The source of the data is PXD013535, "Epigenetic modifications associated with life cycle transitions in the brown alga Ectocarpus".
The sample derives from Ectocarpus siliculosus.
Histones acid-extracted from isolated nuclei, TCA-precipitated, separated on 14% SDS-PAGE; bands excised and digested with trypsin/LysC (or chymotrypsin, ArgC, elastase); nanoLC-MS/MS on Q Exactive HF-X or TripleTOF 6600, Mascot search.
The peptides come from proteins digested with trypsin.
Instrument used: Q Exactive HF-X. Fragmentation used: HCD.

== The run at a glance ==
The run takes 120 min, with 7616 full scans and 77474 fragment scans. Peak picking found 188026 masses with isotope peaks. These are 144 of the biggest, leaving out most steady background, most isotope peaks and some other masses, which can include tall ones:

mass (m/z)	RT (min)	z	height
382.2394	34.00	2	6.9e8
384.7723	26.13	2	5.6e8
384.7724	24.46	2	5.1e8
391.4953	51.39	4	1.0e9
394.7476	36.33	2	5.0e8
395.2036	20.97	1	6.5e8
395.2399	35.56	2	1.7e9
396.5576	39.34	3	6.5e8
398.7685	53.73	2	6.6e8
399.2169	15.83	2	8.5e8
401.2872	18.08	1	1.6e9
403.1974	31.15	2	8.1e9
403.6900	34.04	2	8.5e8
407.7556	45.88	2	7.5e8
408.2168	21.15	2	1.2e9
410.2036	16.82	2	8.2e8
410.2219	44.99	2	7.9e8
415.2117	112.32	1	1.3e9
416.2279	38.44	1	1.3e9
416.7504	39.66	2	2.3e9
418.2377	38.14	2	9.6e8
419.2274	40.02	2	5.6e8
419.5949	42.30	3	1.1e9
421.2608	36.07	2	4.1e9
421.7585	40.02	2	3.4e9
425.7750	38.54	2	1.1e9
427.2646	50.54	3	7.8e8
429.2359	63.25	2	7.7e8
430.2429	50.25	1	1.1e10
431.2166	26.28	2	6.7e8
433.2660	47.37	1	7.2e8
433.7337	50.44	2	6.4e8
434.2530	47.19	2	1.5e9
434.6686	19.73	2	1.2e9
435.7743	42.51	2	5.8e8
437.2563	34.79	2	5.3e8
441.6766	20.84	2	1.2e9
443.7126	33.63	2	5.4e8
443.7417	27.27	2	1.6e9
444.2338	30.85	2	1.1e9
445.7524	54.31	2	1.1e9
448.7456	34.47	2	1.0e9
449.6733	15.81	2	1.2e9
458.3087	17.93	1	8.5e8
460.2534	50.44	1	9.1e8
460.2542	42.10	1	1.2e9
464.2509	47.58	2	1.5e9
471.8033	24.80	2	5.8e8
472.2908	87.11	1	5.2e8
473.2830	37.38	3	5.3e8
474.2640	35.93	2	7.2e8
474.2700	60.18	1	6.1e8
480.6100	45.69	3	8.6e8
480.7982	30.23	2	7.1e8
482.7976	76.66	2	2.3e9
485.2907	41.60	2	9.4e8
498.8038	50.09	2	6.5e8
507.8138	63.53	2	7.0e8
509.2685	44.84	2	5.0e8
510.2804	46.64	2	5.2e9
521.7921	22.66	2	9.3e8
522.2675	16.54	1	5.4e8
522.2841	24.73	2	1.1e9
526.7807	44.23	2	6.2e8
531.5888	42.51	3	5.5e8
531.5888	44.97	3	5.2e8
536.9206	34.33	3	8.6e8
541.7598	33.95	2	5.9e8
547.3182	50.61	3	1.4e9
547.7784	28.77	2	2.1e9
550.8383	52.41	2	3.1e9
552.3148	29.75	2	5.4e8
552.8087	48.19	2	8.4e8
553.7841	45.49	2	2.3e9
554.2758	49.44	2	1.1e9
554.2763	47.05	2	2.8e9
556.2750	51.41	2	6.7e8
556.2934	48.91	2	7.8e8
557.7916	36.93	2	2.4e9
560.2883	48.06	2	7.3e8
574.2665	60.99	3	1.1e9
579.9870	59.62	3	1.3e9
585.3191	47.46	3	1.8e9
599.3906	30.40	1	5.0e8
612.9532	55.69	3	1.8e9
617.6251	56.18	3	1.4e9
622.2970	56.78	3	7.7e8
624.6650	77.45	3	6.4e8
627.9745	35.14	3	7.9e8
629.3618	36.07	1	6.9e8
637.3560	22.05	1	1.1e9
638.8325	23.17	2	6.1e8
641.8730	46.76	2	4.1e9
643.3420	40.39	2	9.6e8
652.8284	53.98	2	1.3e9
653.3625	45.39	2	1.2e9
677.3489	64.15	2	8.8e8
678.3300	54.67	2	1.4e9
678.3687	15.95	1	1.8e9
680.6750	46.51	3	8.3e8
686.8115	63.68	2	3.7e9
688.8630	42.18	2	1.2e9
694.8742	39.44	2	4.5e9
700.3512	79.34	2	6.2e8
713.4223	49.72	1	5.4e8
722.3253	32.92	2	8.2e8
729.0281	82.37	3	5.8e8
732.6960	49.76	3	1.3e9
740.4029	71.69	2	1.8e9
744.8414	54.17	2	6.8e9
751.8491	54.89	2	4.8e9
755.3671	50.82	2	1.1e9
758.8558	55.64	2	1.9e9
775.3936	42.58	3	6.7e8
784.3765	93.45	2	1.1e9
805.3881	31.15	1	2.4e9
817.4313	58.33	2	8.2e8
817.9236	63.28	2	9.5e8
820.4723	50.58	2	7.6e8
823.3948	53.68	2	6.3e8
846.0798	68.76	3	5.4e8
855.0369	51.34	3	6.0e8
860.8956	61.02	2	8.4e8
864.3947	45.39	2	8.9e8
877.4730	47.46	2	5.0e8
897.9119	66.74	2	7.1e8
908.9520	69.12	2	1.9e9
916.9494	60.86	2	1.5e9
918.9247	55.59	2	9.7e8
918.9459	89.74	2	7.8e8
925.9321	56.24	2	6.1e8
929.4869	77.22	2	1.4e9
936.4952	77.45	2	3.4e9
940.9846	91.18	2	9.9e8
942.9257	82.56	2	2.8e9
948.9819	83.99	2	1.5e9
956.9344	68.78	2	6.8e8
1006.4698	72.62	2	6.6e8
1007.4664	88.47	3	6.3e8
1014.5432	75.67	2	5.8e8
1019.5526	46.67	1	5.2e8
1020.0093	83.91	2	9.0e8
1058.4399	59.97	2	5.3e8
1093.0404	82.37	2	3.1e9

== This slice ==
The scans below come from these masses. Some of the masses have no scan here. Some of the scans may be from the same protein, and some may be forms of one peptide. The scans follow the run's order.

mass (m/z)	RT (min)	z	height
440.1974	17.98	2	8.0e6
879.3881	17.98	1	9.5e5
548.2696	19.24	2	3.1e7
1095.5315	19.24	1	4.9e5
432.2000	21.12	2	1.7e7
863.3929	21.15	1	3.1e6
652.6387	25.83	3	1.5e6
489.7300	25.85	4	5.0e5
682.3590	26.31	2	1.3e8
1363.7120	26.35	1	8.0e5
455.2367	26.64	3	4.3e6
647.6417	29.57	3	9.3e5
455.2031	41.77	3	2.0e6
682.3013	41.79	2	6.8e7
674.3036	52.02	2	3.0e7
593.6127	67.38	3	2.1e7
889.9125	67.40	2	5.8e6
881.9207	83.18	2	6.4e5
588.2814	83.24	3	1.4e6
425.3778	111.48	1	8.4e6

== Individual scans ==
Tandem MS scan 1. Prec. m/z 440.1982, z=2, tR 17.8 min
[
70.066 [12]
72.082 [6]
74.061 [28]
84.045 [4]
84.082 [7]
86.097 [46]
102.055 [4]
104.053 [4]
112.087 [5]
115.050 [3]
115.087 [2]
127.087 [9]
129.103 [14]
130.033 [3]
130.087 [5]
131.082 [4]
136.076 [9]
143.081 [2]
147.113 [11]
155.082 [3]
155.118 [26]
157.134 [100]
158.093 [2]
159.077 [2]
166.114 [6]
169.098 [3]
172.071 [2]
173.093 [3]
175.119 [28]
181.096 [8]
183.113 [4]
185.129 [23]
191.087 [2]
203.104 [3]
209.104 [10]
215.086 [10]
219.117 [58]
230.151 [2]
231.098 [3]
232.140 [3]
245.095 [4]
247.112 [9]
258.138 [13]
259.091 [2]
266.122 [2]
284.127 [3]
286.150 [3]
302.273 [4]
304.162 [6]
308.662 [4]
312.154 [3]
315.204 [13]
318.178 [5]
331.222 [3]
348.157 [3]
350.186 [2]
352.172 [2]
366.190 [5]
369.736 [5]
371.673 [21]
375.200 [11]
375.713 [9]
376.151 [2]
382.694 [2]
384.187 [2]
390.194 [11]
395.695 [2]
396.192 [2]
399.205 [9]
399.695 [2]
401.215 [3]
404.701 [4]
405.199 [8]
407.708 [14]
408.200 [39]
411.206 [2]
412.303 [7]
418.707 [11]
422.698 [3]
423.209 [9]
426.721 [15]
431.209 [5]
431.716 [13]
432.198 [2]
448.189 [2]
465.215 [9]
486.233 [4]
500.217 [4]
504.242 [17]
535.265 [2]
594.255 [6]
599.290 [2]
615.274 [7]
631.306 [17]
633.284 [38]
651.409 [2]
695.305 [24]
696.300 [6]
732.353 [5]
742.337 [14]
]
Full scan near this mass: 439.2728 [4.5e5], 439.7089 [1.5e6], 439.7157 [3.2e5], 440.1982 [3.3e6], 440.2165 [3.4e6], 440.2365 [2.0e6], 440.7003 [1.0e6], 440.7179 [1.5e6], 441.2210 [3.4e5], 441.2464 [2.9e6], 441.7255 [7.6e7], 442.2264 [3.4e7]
Candidates: {"M(+15.99)VEEAER": 0.99}
Marked peaks: 219.117 [a2], 408.200 [precursor-64(2+)], 633.284 [y5], 175.119 [y1], 504.242 [y4], 375.200 [y3], 247.112 [b2], 615.274 [y5-18], 72.082 [imm(V)], 304.162 [y2], 732.353 [y6], 112.087 [imm(R-17)], 102.055 [imm(E)], 486.233 [y4-18], 104.053 [imm(M)], 84.045 [imm(E-18)], 183.113 [b2-64], 348.157 [a3], 312.154 [b3-64], 286.150 [y2-18], 158.093 [y1-17], 376.151 [b3]

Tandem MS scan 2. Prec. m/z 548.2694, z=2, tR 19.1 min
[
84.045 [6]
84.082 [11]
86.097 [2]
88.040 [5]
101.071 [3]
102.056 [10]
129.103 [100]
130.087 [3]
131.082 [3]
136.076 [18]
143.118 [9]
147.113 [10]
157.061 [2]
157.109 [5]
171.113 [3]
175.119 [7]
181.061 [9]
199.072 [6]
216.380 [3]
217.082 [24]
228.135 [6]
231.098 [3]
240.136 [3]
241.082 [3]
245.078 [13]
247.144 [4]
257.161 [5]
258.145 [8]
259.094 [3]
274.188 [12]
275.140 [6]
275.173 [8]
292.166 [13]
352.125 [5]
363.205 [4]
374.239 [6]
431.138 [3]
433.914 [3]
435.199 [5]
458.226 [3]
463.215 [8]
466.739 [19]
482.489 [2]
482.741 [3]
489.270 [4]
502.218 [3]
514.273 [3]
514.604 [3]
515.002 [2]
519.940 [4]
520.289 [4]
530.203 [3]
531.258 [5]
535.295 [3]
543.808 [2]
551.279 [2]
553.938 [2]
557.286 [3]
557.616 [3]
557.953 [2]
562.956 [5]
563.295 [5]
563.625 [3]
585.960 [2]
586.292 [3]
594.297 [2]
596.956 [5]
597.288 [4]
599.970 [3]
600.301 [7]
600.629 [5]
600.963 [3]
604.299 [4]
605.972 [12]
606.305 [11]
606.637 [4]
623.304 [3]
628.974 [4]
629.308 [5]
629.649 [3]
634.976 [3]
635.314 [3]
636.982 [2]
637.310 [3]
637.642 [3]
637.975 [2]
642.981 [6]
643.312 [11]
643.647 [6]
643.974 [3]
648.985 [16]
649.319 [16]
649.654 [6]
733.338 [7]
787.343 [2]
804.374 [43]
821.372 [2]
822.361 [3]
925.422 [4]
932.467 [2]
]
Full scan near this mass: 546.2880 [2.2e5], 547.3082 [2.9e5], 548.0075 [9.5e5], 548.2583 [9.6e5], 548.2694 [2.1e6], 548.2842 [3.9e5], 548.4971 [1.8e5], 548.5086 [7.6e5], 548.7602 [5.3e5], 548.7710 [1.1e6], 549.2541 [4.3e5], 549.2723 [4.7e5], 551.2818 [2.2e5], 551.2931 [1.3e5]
Candidates: {"YKAEDDVQK": 0.99}
Marked peaks: 129.103 [y1-18], 804.374 [y7], 466.739 [y8(2+)], 136.076 [imm(Y)], 292.166 [b2], 84.082 [imm(K-17)], 102.056 [imm(E)], 147.113 [y1], 275.173 [y2], 258.145 [y2-17], 733.338 [y6], 374.239 [y3], 84.045 [imm(E-18)], 275.140 [b2-17], 257.161 [y2-18], 88.040 [imm(D)], 363.205 [b3], 604.299 [y5], 489.270 [y4], 130.087 [y1-17], 458.226 [y8-17(2+)], 101.071 [imm(Q)], 586.292 [y5-18], 932.467 [y8], 821.372 [b7], 787.343 [y7-17]

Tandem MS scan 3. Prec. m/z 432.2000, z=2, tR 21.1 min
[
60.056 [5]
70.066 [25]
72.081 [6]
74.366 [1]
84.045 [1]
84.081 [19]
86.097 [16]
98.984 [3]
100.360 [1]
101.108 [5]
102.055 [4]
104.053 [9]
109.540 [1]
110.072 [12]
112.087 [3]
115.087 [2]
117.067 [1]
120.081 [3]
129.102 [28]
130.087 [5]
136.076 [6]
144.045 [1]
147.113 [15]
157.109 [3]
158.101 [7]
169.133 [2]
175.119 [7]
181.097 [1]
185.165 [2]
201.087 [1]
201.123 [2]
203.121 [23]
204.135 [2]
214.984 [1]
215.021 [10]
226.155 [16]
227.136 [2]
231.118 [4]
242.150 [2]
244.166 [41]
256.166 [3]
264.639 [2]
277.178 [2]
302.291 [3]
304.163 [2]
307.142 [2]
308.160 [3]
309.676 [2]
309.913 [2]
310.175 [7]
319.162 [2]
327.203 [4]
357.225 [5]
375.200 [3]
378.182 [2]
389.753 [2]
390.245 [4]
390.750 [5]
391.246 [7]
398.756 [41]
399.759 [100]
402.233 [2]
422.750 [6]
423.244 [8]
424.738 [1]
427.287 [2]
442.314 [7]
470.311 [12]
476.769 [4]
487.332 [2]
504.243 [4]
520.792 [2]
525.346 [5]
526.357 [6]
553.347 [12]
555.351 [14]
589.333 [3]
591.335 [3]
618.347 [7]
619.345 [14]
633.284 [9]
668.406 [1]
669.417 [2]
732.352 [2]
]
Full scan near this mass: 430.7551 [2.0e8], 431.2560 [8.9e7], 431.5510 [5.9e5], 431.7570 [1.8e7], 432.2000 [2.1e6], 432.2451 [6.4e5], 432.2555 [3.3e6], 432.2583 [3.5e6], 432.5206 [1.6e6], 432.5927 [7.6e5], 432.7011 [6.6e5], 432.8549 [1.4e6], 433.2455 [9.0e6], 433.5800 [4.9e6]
Relative to scan 1, this peptide measures about 16.00 Da lighter. The peaks in common include that scan's y1, y2, y3, y4, y5 and y6. Shifted by that mass: scan 1's b2 to 231.118.
Candidates: {"MVEEAER": 0.90}
Marked peaks: 203.121 [a2], 104.053 [imm(M)], 633.284 [y5], 175.119 [y1], 72.081 [imm(V)], 504.243 [y4], 102.055 [imm(E)], 231.118 [b2], 157.109 [y1-18], 375.200 [y3], 112.087 [imm(R-17)], 732.352 [y6], 304.163 [y2], 84.045 [imm(E-18)]

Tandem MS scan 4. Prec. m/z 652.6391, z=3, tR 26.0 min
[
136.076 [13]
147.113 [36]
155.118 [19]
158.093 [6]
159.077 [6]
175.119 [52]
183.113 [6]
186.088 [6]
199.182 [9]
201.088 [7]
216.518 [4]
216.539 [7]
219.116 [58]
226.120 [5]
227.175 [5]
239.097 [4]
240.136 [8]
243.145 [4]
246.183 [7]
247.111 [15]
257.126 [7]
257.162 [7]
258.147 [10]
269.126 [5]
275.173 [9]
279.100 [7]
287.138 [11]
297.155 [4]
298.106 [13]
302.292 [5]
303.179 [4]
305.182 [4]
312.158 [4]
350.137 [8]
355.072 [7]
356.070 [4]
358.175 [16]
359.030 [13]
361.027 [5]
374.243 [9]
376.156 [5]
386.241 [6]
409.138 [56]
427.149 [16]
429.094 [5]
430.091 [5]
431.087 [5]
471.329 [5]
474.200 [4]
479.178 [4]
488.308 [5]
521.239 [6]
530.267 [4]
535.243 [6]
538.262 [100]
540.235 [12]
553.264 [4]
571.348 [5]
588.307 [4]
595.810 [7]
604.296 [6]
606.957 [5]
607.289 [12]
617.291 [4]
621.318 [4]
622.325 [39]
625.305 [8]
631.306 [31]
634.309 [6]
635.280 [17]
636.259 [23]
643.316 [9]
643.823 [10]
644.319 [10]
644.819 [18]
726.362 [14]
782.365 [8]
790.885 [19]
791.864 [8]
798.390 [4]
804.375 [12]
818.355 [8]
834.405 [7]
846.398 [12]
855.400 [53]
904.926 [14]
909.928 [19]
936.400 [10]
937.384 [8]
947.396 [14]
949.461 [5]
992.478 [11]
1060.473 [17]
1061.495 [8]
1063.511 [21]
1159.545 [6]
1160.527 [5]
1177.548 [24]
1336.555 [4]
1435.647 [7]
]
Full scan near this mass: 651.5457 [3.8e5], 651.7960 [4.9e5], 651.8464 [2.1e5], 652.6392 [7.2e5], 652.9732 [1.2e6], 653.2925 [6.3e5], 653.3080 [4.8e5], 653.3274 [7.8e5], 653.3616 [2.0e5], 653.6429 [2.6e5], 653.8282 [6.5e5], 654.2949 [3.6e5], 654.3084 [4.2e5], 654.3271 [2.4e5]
Relative to scan 2, the neutral mass is about 860.37 Da heavier. The peaks in common include scan 2's y1, y2, y3, y5 and y7.
Candidates: {"M(+15.99)VEEAERYKAEDDVQK": 0.99}
Marked peaks: 219.116 [a2], 855.400 [y14(2+)], 147.113 [y1], 631.306 [precursor-64(3+)], 790.885 [y13(2+)], 247.111 [b2], 726.362 [y12(2+)], 904.926 [y15(2+)], 136.076 [imm(Y)], 846.398 [y14-18(2+)], 804.375 [y7], 258.147 [y2-17], 374.243 [y3], 275.173 [y2], 782.365 [y13-17(2+)], 257.162 [y2-18], 183.113 [b2-64], 604.296 [y5], 376.156 [b3], 312.158 [b3-64]
Likely co-fragmented peptide: KNASAC(+57.02)ADELVK, charge 2, m/z 653.33; its peaks: 243.145 [b2], 246.183 [y2], 488.308 [y4], 834.405 [y7], 947.396 [b9], 992.478 [y9], 1060.473 [b10], 1063.511 [y10], 1159.545 [b11], 1177.548 [y11]

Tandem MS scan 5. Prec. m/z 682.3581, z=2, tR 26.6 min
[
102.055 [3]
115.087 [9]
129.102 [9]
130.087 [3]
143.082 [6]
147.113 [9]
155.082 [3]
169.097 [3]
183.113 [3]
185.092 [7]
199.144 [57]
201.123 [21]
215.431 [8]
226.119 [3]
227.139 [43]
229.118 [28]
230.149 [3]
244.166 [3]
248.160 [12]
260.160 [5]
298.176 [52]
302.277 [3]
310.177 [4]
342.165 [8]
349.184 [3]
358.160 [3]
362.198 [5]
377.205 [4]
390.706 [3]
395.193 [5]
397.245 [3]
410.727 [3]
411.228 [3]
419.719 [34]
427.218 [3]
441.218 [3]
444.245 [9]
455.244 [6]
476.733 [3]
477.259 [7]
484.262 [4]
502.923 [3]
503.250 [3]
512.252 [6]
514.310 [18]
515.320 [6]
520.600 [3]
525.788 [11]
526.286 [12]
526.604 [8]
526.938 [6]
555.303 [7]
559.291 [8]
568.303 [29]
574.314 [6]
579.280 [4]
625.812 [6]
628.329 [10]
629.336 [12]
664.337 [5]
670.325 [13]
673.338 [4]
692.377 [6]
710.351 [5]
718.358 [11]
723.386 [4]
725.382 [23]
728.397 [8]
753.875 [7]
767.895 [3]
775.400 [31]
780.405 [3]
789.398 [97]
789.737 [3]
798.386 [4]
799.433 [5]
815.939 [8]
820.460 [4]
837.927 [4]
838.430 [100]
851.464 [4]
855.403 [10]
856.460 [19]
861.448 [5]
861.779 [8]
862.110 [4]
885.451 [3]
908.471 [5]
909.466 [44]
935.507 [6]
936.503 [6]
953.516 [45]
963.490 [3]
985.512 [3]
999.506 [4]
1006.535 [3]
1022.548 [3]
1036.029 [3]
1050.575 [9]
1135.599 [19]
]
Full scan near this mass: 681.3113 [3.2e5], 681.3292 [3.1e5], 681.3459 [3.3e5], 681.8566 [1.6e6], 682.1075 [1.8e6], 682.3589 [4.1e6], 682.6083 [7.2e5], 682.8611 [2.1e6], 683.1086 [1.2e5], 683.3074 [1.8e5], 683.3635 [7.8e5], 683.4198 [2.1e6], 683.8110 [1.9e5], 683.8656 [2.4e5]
Candidates: {"LDEADKTTIETK": 0.90}
Marked peaks: 568.303 [y10(2+)], 229.118 [b2], 201.123 [a2], 1135.599 [y10], 248.160 [y2], 147.113 [y1], 129.102 [y1-18], 559.291 [y10-18(2+)], 625.812 [y11(2+)], 936.503 [y8 iso1], 574.314 [y5-17], 935.507 [y8], 692.377 [y6], 673.338 [precursor-18(2+)], 377.205 [y3], 1006.535 [y9], 130.087 [y1-17], 358.160 [b3], 102.055 [imm(E)], 230.149 [y2-18]

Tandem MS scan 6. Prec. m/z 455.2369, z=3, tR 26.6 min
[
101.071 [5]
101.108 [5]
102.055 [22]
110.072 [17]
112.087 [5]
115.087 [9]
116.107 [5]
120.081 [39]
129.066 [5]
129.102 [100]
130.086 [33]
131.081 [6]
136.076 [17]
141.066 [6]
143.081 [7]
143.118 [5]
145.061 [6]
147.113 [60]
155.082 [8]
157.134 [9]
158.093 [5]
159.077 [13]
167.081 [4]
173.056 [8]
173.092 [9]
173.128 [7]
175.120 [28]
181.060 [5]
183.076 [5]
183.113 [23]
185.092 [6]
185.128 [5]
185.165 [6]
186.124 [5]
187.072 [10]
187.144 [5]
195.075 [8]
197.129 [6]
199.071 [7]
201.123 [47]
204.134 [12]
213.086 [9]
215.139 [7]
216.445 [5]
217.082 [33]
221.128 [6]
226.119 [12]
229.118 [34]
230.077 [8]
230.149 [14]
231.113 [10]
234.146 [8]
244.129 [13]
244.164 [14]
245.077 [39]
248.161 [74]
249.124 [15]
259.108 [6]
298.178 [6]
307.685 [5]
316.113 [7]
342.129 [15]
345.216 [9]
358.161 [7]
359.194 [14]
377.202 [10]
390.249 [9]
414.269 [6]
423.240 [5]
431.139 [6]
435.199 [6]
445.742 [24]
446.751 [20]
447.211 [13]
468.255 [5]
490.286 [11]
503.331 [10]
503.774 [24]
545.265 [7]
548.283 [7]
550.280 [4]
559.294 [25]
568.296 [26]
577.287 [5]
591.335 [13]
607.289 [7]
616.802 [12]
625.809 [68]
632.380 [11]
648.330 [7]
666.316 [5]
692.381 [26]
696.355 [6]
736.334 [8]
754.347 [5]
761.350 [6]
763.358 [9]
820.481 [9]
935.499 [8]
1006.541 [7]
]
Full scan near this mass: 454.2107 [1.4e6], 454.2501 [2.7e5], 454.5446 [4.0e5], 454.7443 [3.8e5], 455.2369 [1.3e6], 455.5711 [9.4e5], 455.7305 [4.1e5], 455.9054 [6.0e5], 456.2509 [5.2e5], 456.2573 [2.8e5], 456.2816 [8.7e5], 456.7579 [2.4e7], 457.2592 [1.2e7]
The same neutral mass as scan 5, in a different charge state and at about the same time. Recurring here: that scan's y1, y2, y3, y6, y8, y9, y10(2+) and y11(2+).
Candidates: {"LDEADKTTIETK": 0.99}
Marked peaks: 129.102 [y1-18], 248.161 [y2], 625.809 [y11(2+)], 147.113 [y1], 201.123 [a2], 229.118 [b2], 130.086 [y1-17], 692.381 [y6], 568.296 [y10(2+)], 559.294 [y10-18(2+)], 503.774 [y9(2+)], 102.055 [imm(E)], 359.194 [y3-18], 230.149 [y2-18], 591.335 [y5], 616.802 [y11-18(2+)], 490.286 [y4], 377.202 [y3], 820.481 [y7], 935.499 [y8], 358.161 [b3], 1006.541 [y9], 316.113 [int. DEA], 431.139 [int. DEAD], 101.108 [imm(K)], 468.255 [y8(2+)]

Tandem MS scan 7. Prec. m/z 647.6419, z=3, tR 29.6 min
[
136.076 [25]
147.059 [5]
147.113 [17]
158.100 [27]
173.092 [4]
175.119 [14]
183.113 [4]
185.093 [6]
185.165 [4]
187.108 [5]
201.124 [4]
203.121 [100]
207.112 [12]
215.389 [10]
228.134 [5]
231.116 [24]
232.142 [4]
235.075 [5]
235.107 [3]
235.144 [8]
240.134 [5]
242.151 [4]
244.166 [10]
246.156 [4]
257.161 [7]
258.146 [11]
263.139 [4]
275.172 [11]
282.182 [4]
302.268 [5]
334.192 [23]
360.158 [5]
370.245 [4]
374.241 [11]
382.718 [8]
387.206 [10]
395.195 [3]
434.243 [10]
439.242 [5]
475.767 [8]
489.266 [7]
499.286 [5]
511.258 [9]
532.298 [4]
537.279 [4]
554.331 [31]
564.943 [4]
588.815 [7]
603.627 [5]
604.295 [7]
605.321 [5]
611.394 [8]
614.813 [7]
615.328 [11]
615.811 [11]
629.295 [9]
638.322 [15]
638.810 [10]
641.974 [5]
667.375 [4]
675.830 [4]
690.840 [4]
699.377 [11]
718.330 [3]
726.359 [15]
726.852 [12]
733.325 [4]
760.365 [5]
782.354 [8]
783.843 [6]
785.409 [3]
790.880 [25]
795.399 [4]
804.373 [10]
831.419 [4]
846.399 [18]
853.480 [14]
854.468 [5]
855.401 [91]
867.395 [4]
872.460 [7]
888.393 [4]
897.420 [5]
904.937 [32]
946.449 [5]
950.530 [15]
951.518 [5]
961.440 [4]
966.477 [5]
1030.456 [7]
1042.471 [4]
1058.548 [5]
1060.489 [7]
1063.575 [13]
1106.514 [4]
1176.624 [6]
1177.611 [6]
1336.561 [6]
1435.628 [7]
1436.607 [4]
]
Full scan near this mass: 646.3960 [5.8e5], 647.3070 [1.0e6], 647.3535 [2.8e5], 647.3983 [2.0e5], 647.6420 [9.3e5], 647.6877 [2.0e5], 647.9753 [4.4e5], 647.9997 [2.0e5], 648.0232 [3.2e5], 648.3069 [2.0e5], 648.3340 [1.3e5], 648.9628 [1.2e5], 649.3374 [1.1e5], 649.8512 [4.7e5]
Candidates: {"MVEEAERYKAEDDVQK with an M+1 precursor": 0.99}
Marked peaks: 203.121 [a2], 855.401 [y14(2+)], 904.937 [y15(2+)], 790.880 [y13(2+)], 136.076 [imm(Y)], 231.116 [b2], 846.399 [y14-18(2+)], 147.113 [y1], 726.359 [y12(2+)], 258.146 [y2-17], 275.172 [y2], 374.241 [y3], 804.373 [y7], 257.161 [y2-18], 604.295 [y5], 489.266 [y4], 783.843 [b13(2+)], 360.158 [b3], 228.134 [int. VQ], 603.627 [y15(3+)], 690.840 [y11(2+)], 888.393 [b15-18(2+)]

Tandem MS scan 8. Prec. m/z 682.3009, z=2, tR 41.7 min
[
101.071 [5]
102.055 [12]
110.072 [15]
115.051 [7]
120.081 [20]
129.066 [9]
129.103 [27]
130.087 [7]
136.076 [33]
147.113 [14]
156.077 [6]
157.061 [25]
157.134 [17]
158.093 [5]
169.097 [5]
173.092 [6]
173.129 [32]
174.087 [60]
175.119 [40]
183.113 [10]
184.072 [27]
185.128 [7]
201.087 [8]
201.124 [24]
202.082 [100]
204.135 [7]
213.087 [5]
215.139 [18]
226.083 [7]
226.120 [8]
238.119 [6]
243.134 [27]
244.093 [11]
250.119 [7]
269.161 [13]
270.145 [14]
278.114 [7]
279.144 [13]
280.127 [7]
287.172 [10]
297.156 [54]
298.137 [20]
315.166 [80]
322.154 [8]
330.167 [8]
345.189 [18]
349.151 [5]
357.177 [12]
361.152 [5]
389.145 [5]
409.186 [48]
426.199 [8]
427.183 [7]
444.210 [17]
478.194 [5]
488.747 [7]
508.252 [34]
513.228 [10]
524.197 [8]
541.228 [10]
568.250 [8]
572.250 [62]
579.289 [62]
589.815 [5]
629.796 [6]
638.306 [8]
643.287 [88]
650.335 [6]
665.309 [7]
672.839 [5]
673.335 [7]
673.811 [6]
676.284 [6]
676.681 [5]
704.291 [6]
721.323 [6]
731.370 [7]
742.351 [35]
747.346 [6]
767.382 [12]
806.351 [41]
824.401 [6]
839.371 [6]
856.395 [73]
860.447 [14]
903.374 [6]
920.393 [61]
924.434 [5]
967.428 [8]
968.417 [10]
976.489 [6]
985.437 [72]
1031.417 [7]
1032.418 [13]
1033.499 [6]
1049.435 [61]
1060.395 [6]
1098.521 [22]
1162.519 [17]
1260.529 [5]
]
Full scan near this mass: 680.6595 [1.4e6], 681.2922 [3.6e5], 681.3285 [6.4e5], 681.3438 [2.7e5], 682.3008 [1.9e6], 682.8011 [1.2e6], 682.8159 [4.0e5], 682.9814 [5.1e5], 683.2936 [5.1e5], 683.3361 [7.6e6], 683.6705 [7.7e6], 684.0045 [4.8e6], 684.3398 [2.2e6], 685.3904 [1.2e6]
Candidates: {"NSLENYAYSM(+15.99)R": 0.99}
Marked peaks: 202.082 [b2], 643.287 [y5], 315.166 [b3], 856.395 [y7-64], 985.437 [y8-64], 572.250 [y4], 579.289 [y5-64], 1049.435 [y8], 920.393 [y7], 174.087 [a2], 297.156 [b3-18], 409.186 [y3], 806.351 [y6], 175.119 [y1], 742.351 [y6-64], 508.252 [y4-64], 136.076 [imm(Y)], 173.129 [int. SL-28], 184.072 [b2-18], 243.134 [int. LE], 201.124 [int. SL], 1098.521 [y9-64], 298.137 [b3-17], 345.189 [y3-64], 215.139 [int. LE-28], 1162.519 [y9], 444.210 [b4], 1032.418 [y8-17], 102.055 [imm(E)], 357.177 [int. LEN], 244.093 [int. EN], 287.172 [a3], 183.113 [int. SL-18], 541.228 [b5-17], 426.199 [b4-18], 322.154 [y2], 330.167 [int. SLE], 250.119 [int. NY-28], 1031.417 [y8-18], 278.114 [int. NY], 427.183 [b4-17], 226.083 [int. EN-18], 704.291 [b6-17], 903.374 [y7-17], 158.093 [y1-17], 349.151 [int. NYA], 478.194 [int. ENYA]

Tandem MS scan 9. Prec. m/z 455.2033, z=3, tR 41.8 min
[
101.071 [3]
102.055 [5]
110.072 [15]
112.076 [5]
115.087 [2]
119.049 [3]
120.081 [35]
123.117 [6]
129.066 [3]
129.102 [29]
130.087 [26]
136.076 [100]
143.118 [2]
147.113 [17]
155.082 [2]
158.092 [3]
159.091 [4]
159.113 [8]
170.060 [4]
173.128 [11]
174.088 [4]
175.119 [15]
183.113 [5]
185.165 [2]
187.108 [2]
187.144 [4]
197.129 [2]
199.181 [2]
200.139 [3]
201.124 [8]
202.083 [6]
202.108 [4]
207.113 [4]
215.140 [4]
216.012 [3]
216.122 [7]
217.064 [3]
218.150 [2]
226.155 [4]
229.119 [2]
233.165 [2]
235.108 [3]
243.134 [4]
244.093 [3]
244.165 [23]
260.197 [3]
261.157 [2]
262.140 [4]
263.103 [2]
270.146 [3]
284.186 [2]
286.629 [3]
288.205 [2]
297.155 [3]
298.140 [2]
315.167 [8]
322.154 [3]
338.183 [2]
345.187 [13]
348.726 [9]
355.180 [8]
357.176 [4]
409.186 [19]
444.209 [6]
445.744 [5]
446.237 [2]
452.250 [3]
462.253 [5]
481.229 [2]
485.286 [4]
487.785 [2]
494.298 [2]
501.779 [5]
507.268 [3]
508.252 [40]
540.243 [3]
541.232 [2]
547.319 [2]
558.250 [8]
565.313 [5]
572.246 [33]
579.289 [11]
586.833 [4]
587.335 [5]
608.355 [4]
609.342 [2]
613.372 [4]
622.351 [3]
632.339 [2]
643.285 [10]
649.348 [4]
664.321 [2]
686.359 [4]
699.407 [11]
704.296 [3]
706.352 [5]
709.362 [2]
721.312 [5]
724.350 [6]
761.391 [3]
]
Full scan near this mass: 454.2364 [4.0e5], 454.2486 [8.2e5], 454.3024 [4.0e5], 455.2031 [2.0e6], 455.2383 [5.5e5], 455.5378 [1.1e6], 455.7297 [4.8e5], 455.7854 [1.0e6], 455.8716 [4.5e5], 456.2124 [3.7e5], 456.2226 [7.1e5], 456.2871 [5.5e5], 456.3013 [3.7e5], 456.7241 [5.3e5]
Same neutral mass as scan 8, in a different charge state and at about the same time. Recurring here: scan 8's b2, b3, b4, y1, y2, y3, y4 and y5.
Candidates: {"NSLENYAYSM(+15.99)R": 0.99}
Marked peaks: 136.076 [imm(Y)], 508.252 [y4-64], 572.246 [y4], 409.186 [y3], 175.119 [y1], 345.187 [y3-64], 579.289 [y5-64], 643.285 [y5], 558.250 [b5], 315.167 [b3], 202.083 [b2], 444.209 [b4], 721.312 [b6], 102.055 [imm(E)], 174.088 [a2], 357.176 [int. LEN], 704.296 [b6-17], 286.629 [y4(2+)], 297.155 [b3-18], 540.243 [b5-18], 158.092 [y1-17], 322.154 [y2], 541.232 [b5-17], 298.140 [b3-17]

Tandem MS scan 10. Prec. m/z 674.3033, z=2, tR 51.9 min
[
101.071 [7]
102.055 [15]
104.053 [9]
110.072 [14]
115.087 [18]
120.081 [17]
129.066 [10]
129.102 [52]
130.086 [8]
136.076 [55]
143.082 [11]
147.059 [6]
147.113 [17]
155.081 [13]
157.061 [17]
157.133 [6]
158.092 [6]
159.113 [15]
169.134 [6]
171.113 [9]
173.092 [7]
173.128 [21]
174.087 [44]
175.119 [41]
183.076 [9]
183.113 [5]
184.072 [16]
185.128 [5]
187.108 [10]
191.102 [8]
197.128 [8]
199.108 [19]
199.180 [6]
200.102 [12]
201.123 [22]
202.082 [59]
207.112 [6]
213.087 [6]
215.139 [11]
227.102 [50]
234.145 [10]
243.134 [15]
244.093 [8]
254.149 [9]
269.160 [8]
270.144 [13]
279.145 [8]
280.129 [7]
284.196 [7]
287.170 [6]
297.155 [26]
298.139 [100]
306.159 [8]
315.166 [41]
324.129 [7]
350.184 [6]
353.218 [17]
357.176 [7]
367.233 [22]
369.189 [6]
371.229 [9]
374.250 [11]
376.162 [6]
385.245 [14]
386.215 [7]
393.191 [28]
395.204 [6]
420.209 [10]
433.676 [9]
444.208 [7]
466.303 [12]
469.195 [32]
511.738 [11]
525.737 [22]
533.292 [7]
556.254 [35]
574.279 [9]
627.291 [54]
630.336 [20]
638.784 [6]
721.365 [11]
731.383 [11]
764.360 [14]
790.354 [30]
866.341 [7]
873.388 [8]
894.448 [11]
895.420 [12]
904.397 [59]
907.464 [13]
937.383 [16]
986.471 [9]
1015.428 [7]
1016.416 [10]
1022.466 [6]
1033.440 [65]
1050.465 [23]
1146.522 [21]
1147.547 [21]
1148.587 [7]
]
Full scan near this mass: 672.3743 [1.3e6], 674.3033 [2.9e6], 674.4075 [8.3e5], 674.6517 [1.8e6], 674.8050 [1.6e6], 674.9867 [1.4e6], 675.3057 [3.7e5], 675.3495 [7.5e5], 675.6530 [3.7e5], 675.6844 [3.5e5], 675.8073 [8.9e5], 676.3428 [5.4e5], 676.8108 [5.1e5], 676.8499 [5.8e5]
Compared with scan 8, this peptide measures about 16.00 Da lighter. Shared peaks include that scan's b2, b3, b4 and y1. Shifted by that mass: that scan's y2 to 306.159, y3 to 393.191, y4 to 556.254, y5 to 627.291, y6 to 790.354.
Candidates: {"NSLENYAYSMR": 0.99}
Marked peaks: 298.139 [b3-17], 1033.440 [y8], 904.397 [y7], 202.082 [b2], 136.076 [imm(Y)], 627.291 [y5], 174.087 [a2], 315.166 [b3], 175.119 [y1], 556.254 [y4], 790.354 [y6], 393.191 [y3], 297.155 [b3-18], 201.123 [int. SL], 1146.522 [y9], 173.128 [int. SL-28], 184.072 [b2-18], 102.055 [imm(E)], 243.134 [int. LE], 215.139 [int. LE-28], 1016.416 [y8-17], 104.053 [imm(M)], 244.093 [int. EN], 306.159 [y2], 1015.428 [y8-18], 444.208 [b4], 357.176 [int. LEN], 287.170 [a3], 376.162 [y3-17], 158.092 [y1-17], 183.113 [int. SL-18]

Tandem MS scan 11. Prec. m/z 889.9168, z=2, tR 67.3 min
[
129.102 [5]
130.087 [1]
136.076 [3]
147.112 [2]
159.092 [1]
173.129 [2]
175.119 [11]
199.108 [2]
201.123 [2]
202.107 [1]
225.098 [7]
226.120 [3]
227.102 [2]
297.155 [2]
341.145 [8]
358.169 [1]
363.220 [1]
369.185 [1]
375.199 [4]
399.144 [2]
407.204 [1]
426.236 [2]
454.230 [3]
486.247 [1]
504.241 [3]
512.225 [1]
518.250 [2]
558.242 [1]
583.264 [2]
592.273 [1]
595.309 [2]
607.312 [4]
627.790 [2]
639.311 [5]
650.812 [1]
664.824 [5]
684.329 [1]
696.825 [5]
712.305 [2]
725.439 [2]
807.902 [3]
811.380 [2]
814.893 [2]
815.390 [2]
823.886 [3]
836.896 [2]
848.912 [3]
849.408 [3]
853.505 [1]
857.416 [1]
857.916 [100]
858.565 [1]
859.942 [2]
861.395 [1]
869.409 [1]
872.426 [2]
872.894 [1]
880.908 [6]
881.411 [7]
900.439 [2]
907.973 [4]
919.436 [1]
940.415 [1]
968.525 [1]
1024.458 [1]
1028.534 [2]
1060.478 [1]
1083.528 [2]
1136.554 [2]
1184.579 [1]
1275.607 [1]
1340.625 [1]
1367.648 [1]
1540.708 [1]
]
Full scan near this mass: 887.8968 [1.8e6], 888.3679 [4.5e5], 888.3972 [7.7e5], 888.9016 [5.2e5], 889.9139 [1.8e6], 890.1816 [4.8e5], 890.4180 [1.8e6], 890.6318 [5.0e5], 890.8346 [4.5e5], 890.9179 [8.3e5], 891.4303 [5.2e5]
Compared with scan 1, this peptide measures about 899.44 Da heavier. The peaks in common include scan 1's y1, y3 and y4.
Candidates: {"LSADDIERM(+15.99)VEEAER": 0.99}
Marked peaks: 857.916 [precursor-64(2+)], 175.119 [y1], 881.411 [precursor-18(2+) iso1], 880.908 [precursor-18(2+)], 639.311 [y10(2+)], 696.825 [y11(2+)], 664.824 [y11-64(2+)], 607.312 [y10-64(2+)], 375.199 [y3], 504.241 [y4], 815.390 [y7-64], 518.250 [y8(2+)], 201.123 [b2], 173.129 [a2], 900.439 [b8], 486.247 [y8-64(2+)], 1340.625 [b12-64], 1540.708 [b14-64], 358.169 [y3-17]

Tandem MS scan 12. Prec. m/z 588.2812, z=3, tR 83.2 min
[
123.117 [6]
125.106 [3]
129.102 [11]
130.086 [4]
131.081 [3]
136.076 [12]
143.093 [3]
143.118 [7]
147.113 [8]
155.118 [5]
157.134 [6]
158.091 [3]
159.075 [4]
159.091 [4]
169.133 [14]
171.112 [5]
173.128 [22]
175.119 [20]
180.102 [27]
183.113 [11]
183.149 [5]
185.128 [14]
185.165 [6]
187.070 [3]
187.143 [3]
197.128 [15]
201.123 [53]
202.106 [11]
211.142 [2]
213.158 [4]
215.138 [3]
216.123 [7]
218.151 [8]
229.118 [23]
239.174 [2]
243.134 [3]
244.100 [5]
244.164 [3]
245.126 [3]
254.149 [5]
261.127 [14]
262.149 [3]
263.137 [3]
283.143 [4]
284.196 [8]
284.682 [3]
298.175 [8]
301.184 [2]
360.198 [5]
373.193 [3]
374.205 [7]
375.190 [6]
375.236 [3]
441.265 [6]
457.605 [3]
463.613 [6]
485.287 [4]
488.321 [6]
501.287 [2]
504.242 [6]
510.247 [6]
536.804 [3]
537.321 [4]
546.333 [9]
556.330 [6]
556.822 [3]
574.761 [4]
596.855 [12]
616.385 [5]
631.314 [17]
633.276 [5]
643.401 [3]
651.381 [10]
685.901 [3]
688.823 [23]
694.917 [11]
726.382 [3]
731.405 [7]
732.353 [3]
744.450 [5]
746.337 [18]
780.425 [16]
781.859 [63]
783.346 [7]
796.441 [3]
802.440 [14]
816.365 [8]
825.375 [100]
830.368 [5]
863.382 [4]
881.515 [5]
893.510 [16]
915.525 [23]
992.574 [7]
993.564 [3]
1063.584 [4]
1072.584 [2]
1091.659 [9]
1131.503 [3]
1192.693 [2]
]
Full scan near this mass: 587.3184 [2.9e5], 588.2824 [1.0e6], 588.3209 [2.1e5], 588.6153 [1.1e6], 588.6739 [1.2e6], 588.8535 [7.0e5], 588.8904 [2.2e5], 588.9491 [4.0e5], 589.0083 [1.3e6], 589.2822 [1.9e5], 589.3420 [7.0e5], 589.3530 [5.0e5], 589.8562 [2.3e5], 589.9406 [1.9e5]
Compared with scan 11, the neutral mass is about 16.00 Da lighter. Shared peaks include scan 11's b2, y1 and y4. Shifted by that mass, divided by the ion's charge: scan 11's y8(2+) to 510.247, y10(2+) to 631.314, y11(2+) to 688.823.
Candidates: {"LSADDIERMVEEAER": 0.99}
Marked peaks: 825.375 [y14(2+)], 781.859 [y13(2+)], 201.123 [b2], 688.823 [y11(2+)], 229.118 [int. DI], 173.128 [a2], 175.119 [y1], 746.337 [y12(2+)], 631.314 [y10(2+)], 183.113 [b2-18], 816.365 [y14-18(2+)], 510.247 [y8(2+)], 504.242 [y4], 633.276 [y5], 254.149 [b3-18], 574.761 [y9(2+)], 159.075 [int. SA], 863.382 [y7], 732.353 [y6], 131.081 [int. SA-28], 158.091 [y1-17], 215.138 [int. IE-28], 187.070 [int. AD], 244.164 [a3], 243.134 [int. IE], 1131.503 [y9-17]

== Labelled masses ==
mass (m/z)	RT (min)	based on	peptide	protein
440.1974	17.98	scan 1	M(+15.99)VEEAER	HSP
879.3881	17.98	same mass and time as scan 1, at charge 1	M(+15.99)VEEAER	HSP
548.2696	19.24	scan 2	YKAEDDVQK	HSP
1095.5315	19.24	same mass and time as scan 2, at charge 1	YKAEDDVQK	HSP
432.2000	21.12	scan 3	MVEEAER	HSP
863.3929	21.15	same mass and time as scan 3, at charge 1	MVEEAER	HSP
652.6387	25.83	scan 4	M(+15.99)VEEAERYKAEDDVQK	HSP
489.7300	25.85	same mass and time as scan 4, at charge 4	M(+15.99)VEEAERYKAEDDVQK	HSP
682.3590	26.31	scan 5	LDEADKTTIETK	HSP
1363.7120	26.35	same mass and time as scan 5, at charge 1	LDEADKTTIETK	HSP
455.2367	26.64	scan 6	LDEADKTTIETK	HSP
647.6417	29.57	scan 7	MVEEAERYKAEDDVQK with an M+1 precursor	HSP
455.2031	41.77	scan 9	NSLENYAYSM(+15.99)R	HSP
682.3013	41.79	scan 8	NSLENYAYSM(+15.99)R	HSP
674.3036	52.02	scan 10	NSLENYAYSMR	HSP
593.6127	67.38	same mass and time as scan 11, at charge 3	LSADDIERM(+15.99)VEEAER	HSP
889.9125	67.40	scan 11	LSADDIERM(+15.99)VEEAER	HSP
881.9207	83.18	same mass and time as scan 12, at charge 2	LSADDIERMVEEAER	HSP
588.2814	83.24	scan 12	LSADDIERMVEEAER	HSP
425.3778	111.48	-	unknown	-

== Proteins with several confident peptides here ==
- Scans 1, 2, 3, 4, 5, 6, 7, 8, 9, 10, 11 and 12: 6 peptides of Molecular chaperones HSP70/HSC70, HSP70 superfamily (HSP, D7FK90). These scans cover residues 513-536, 543-553 and 565-576 of its 658 residues.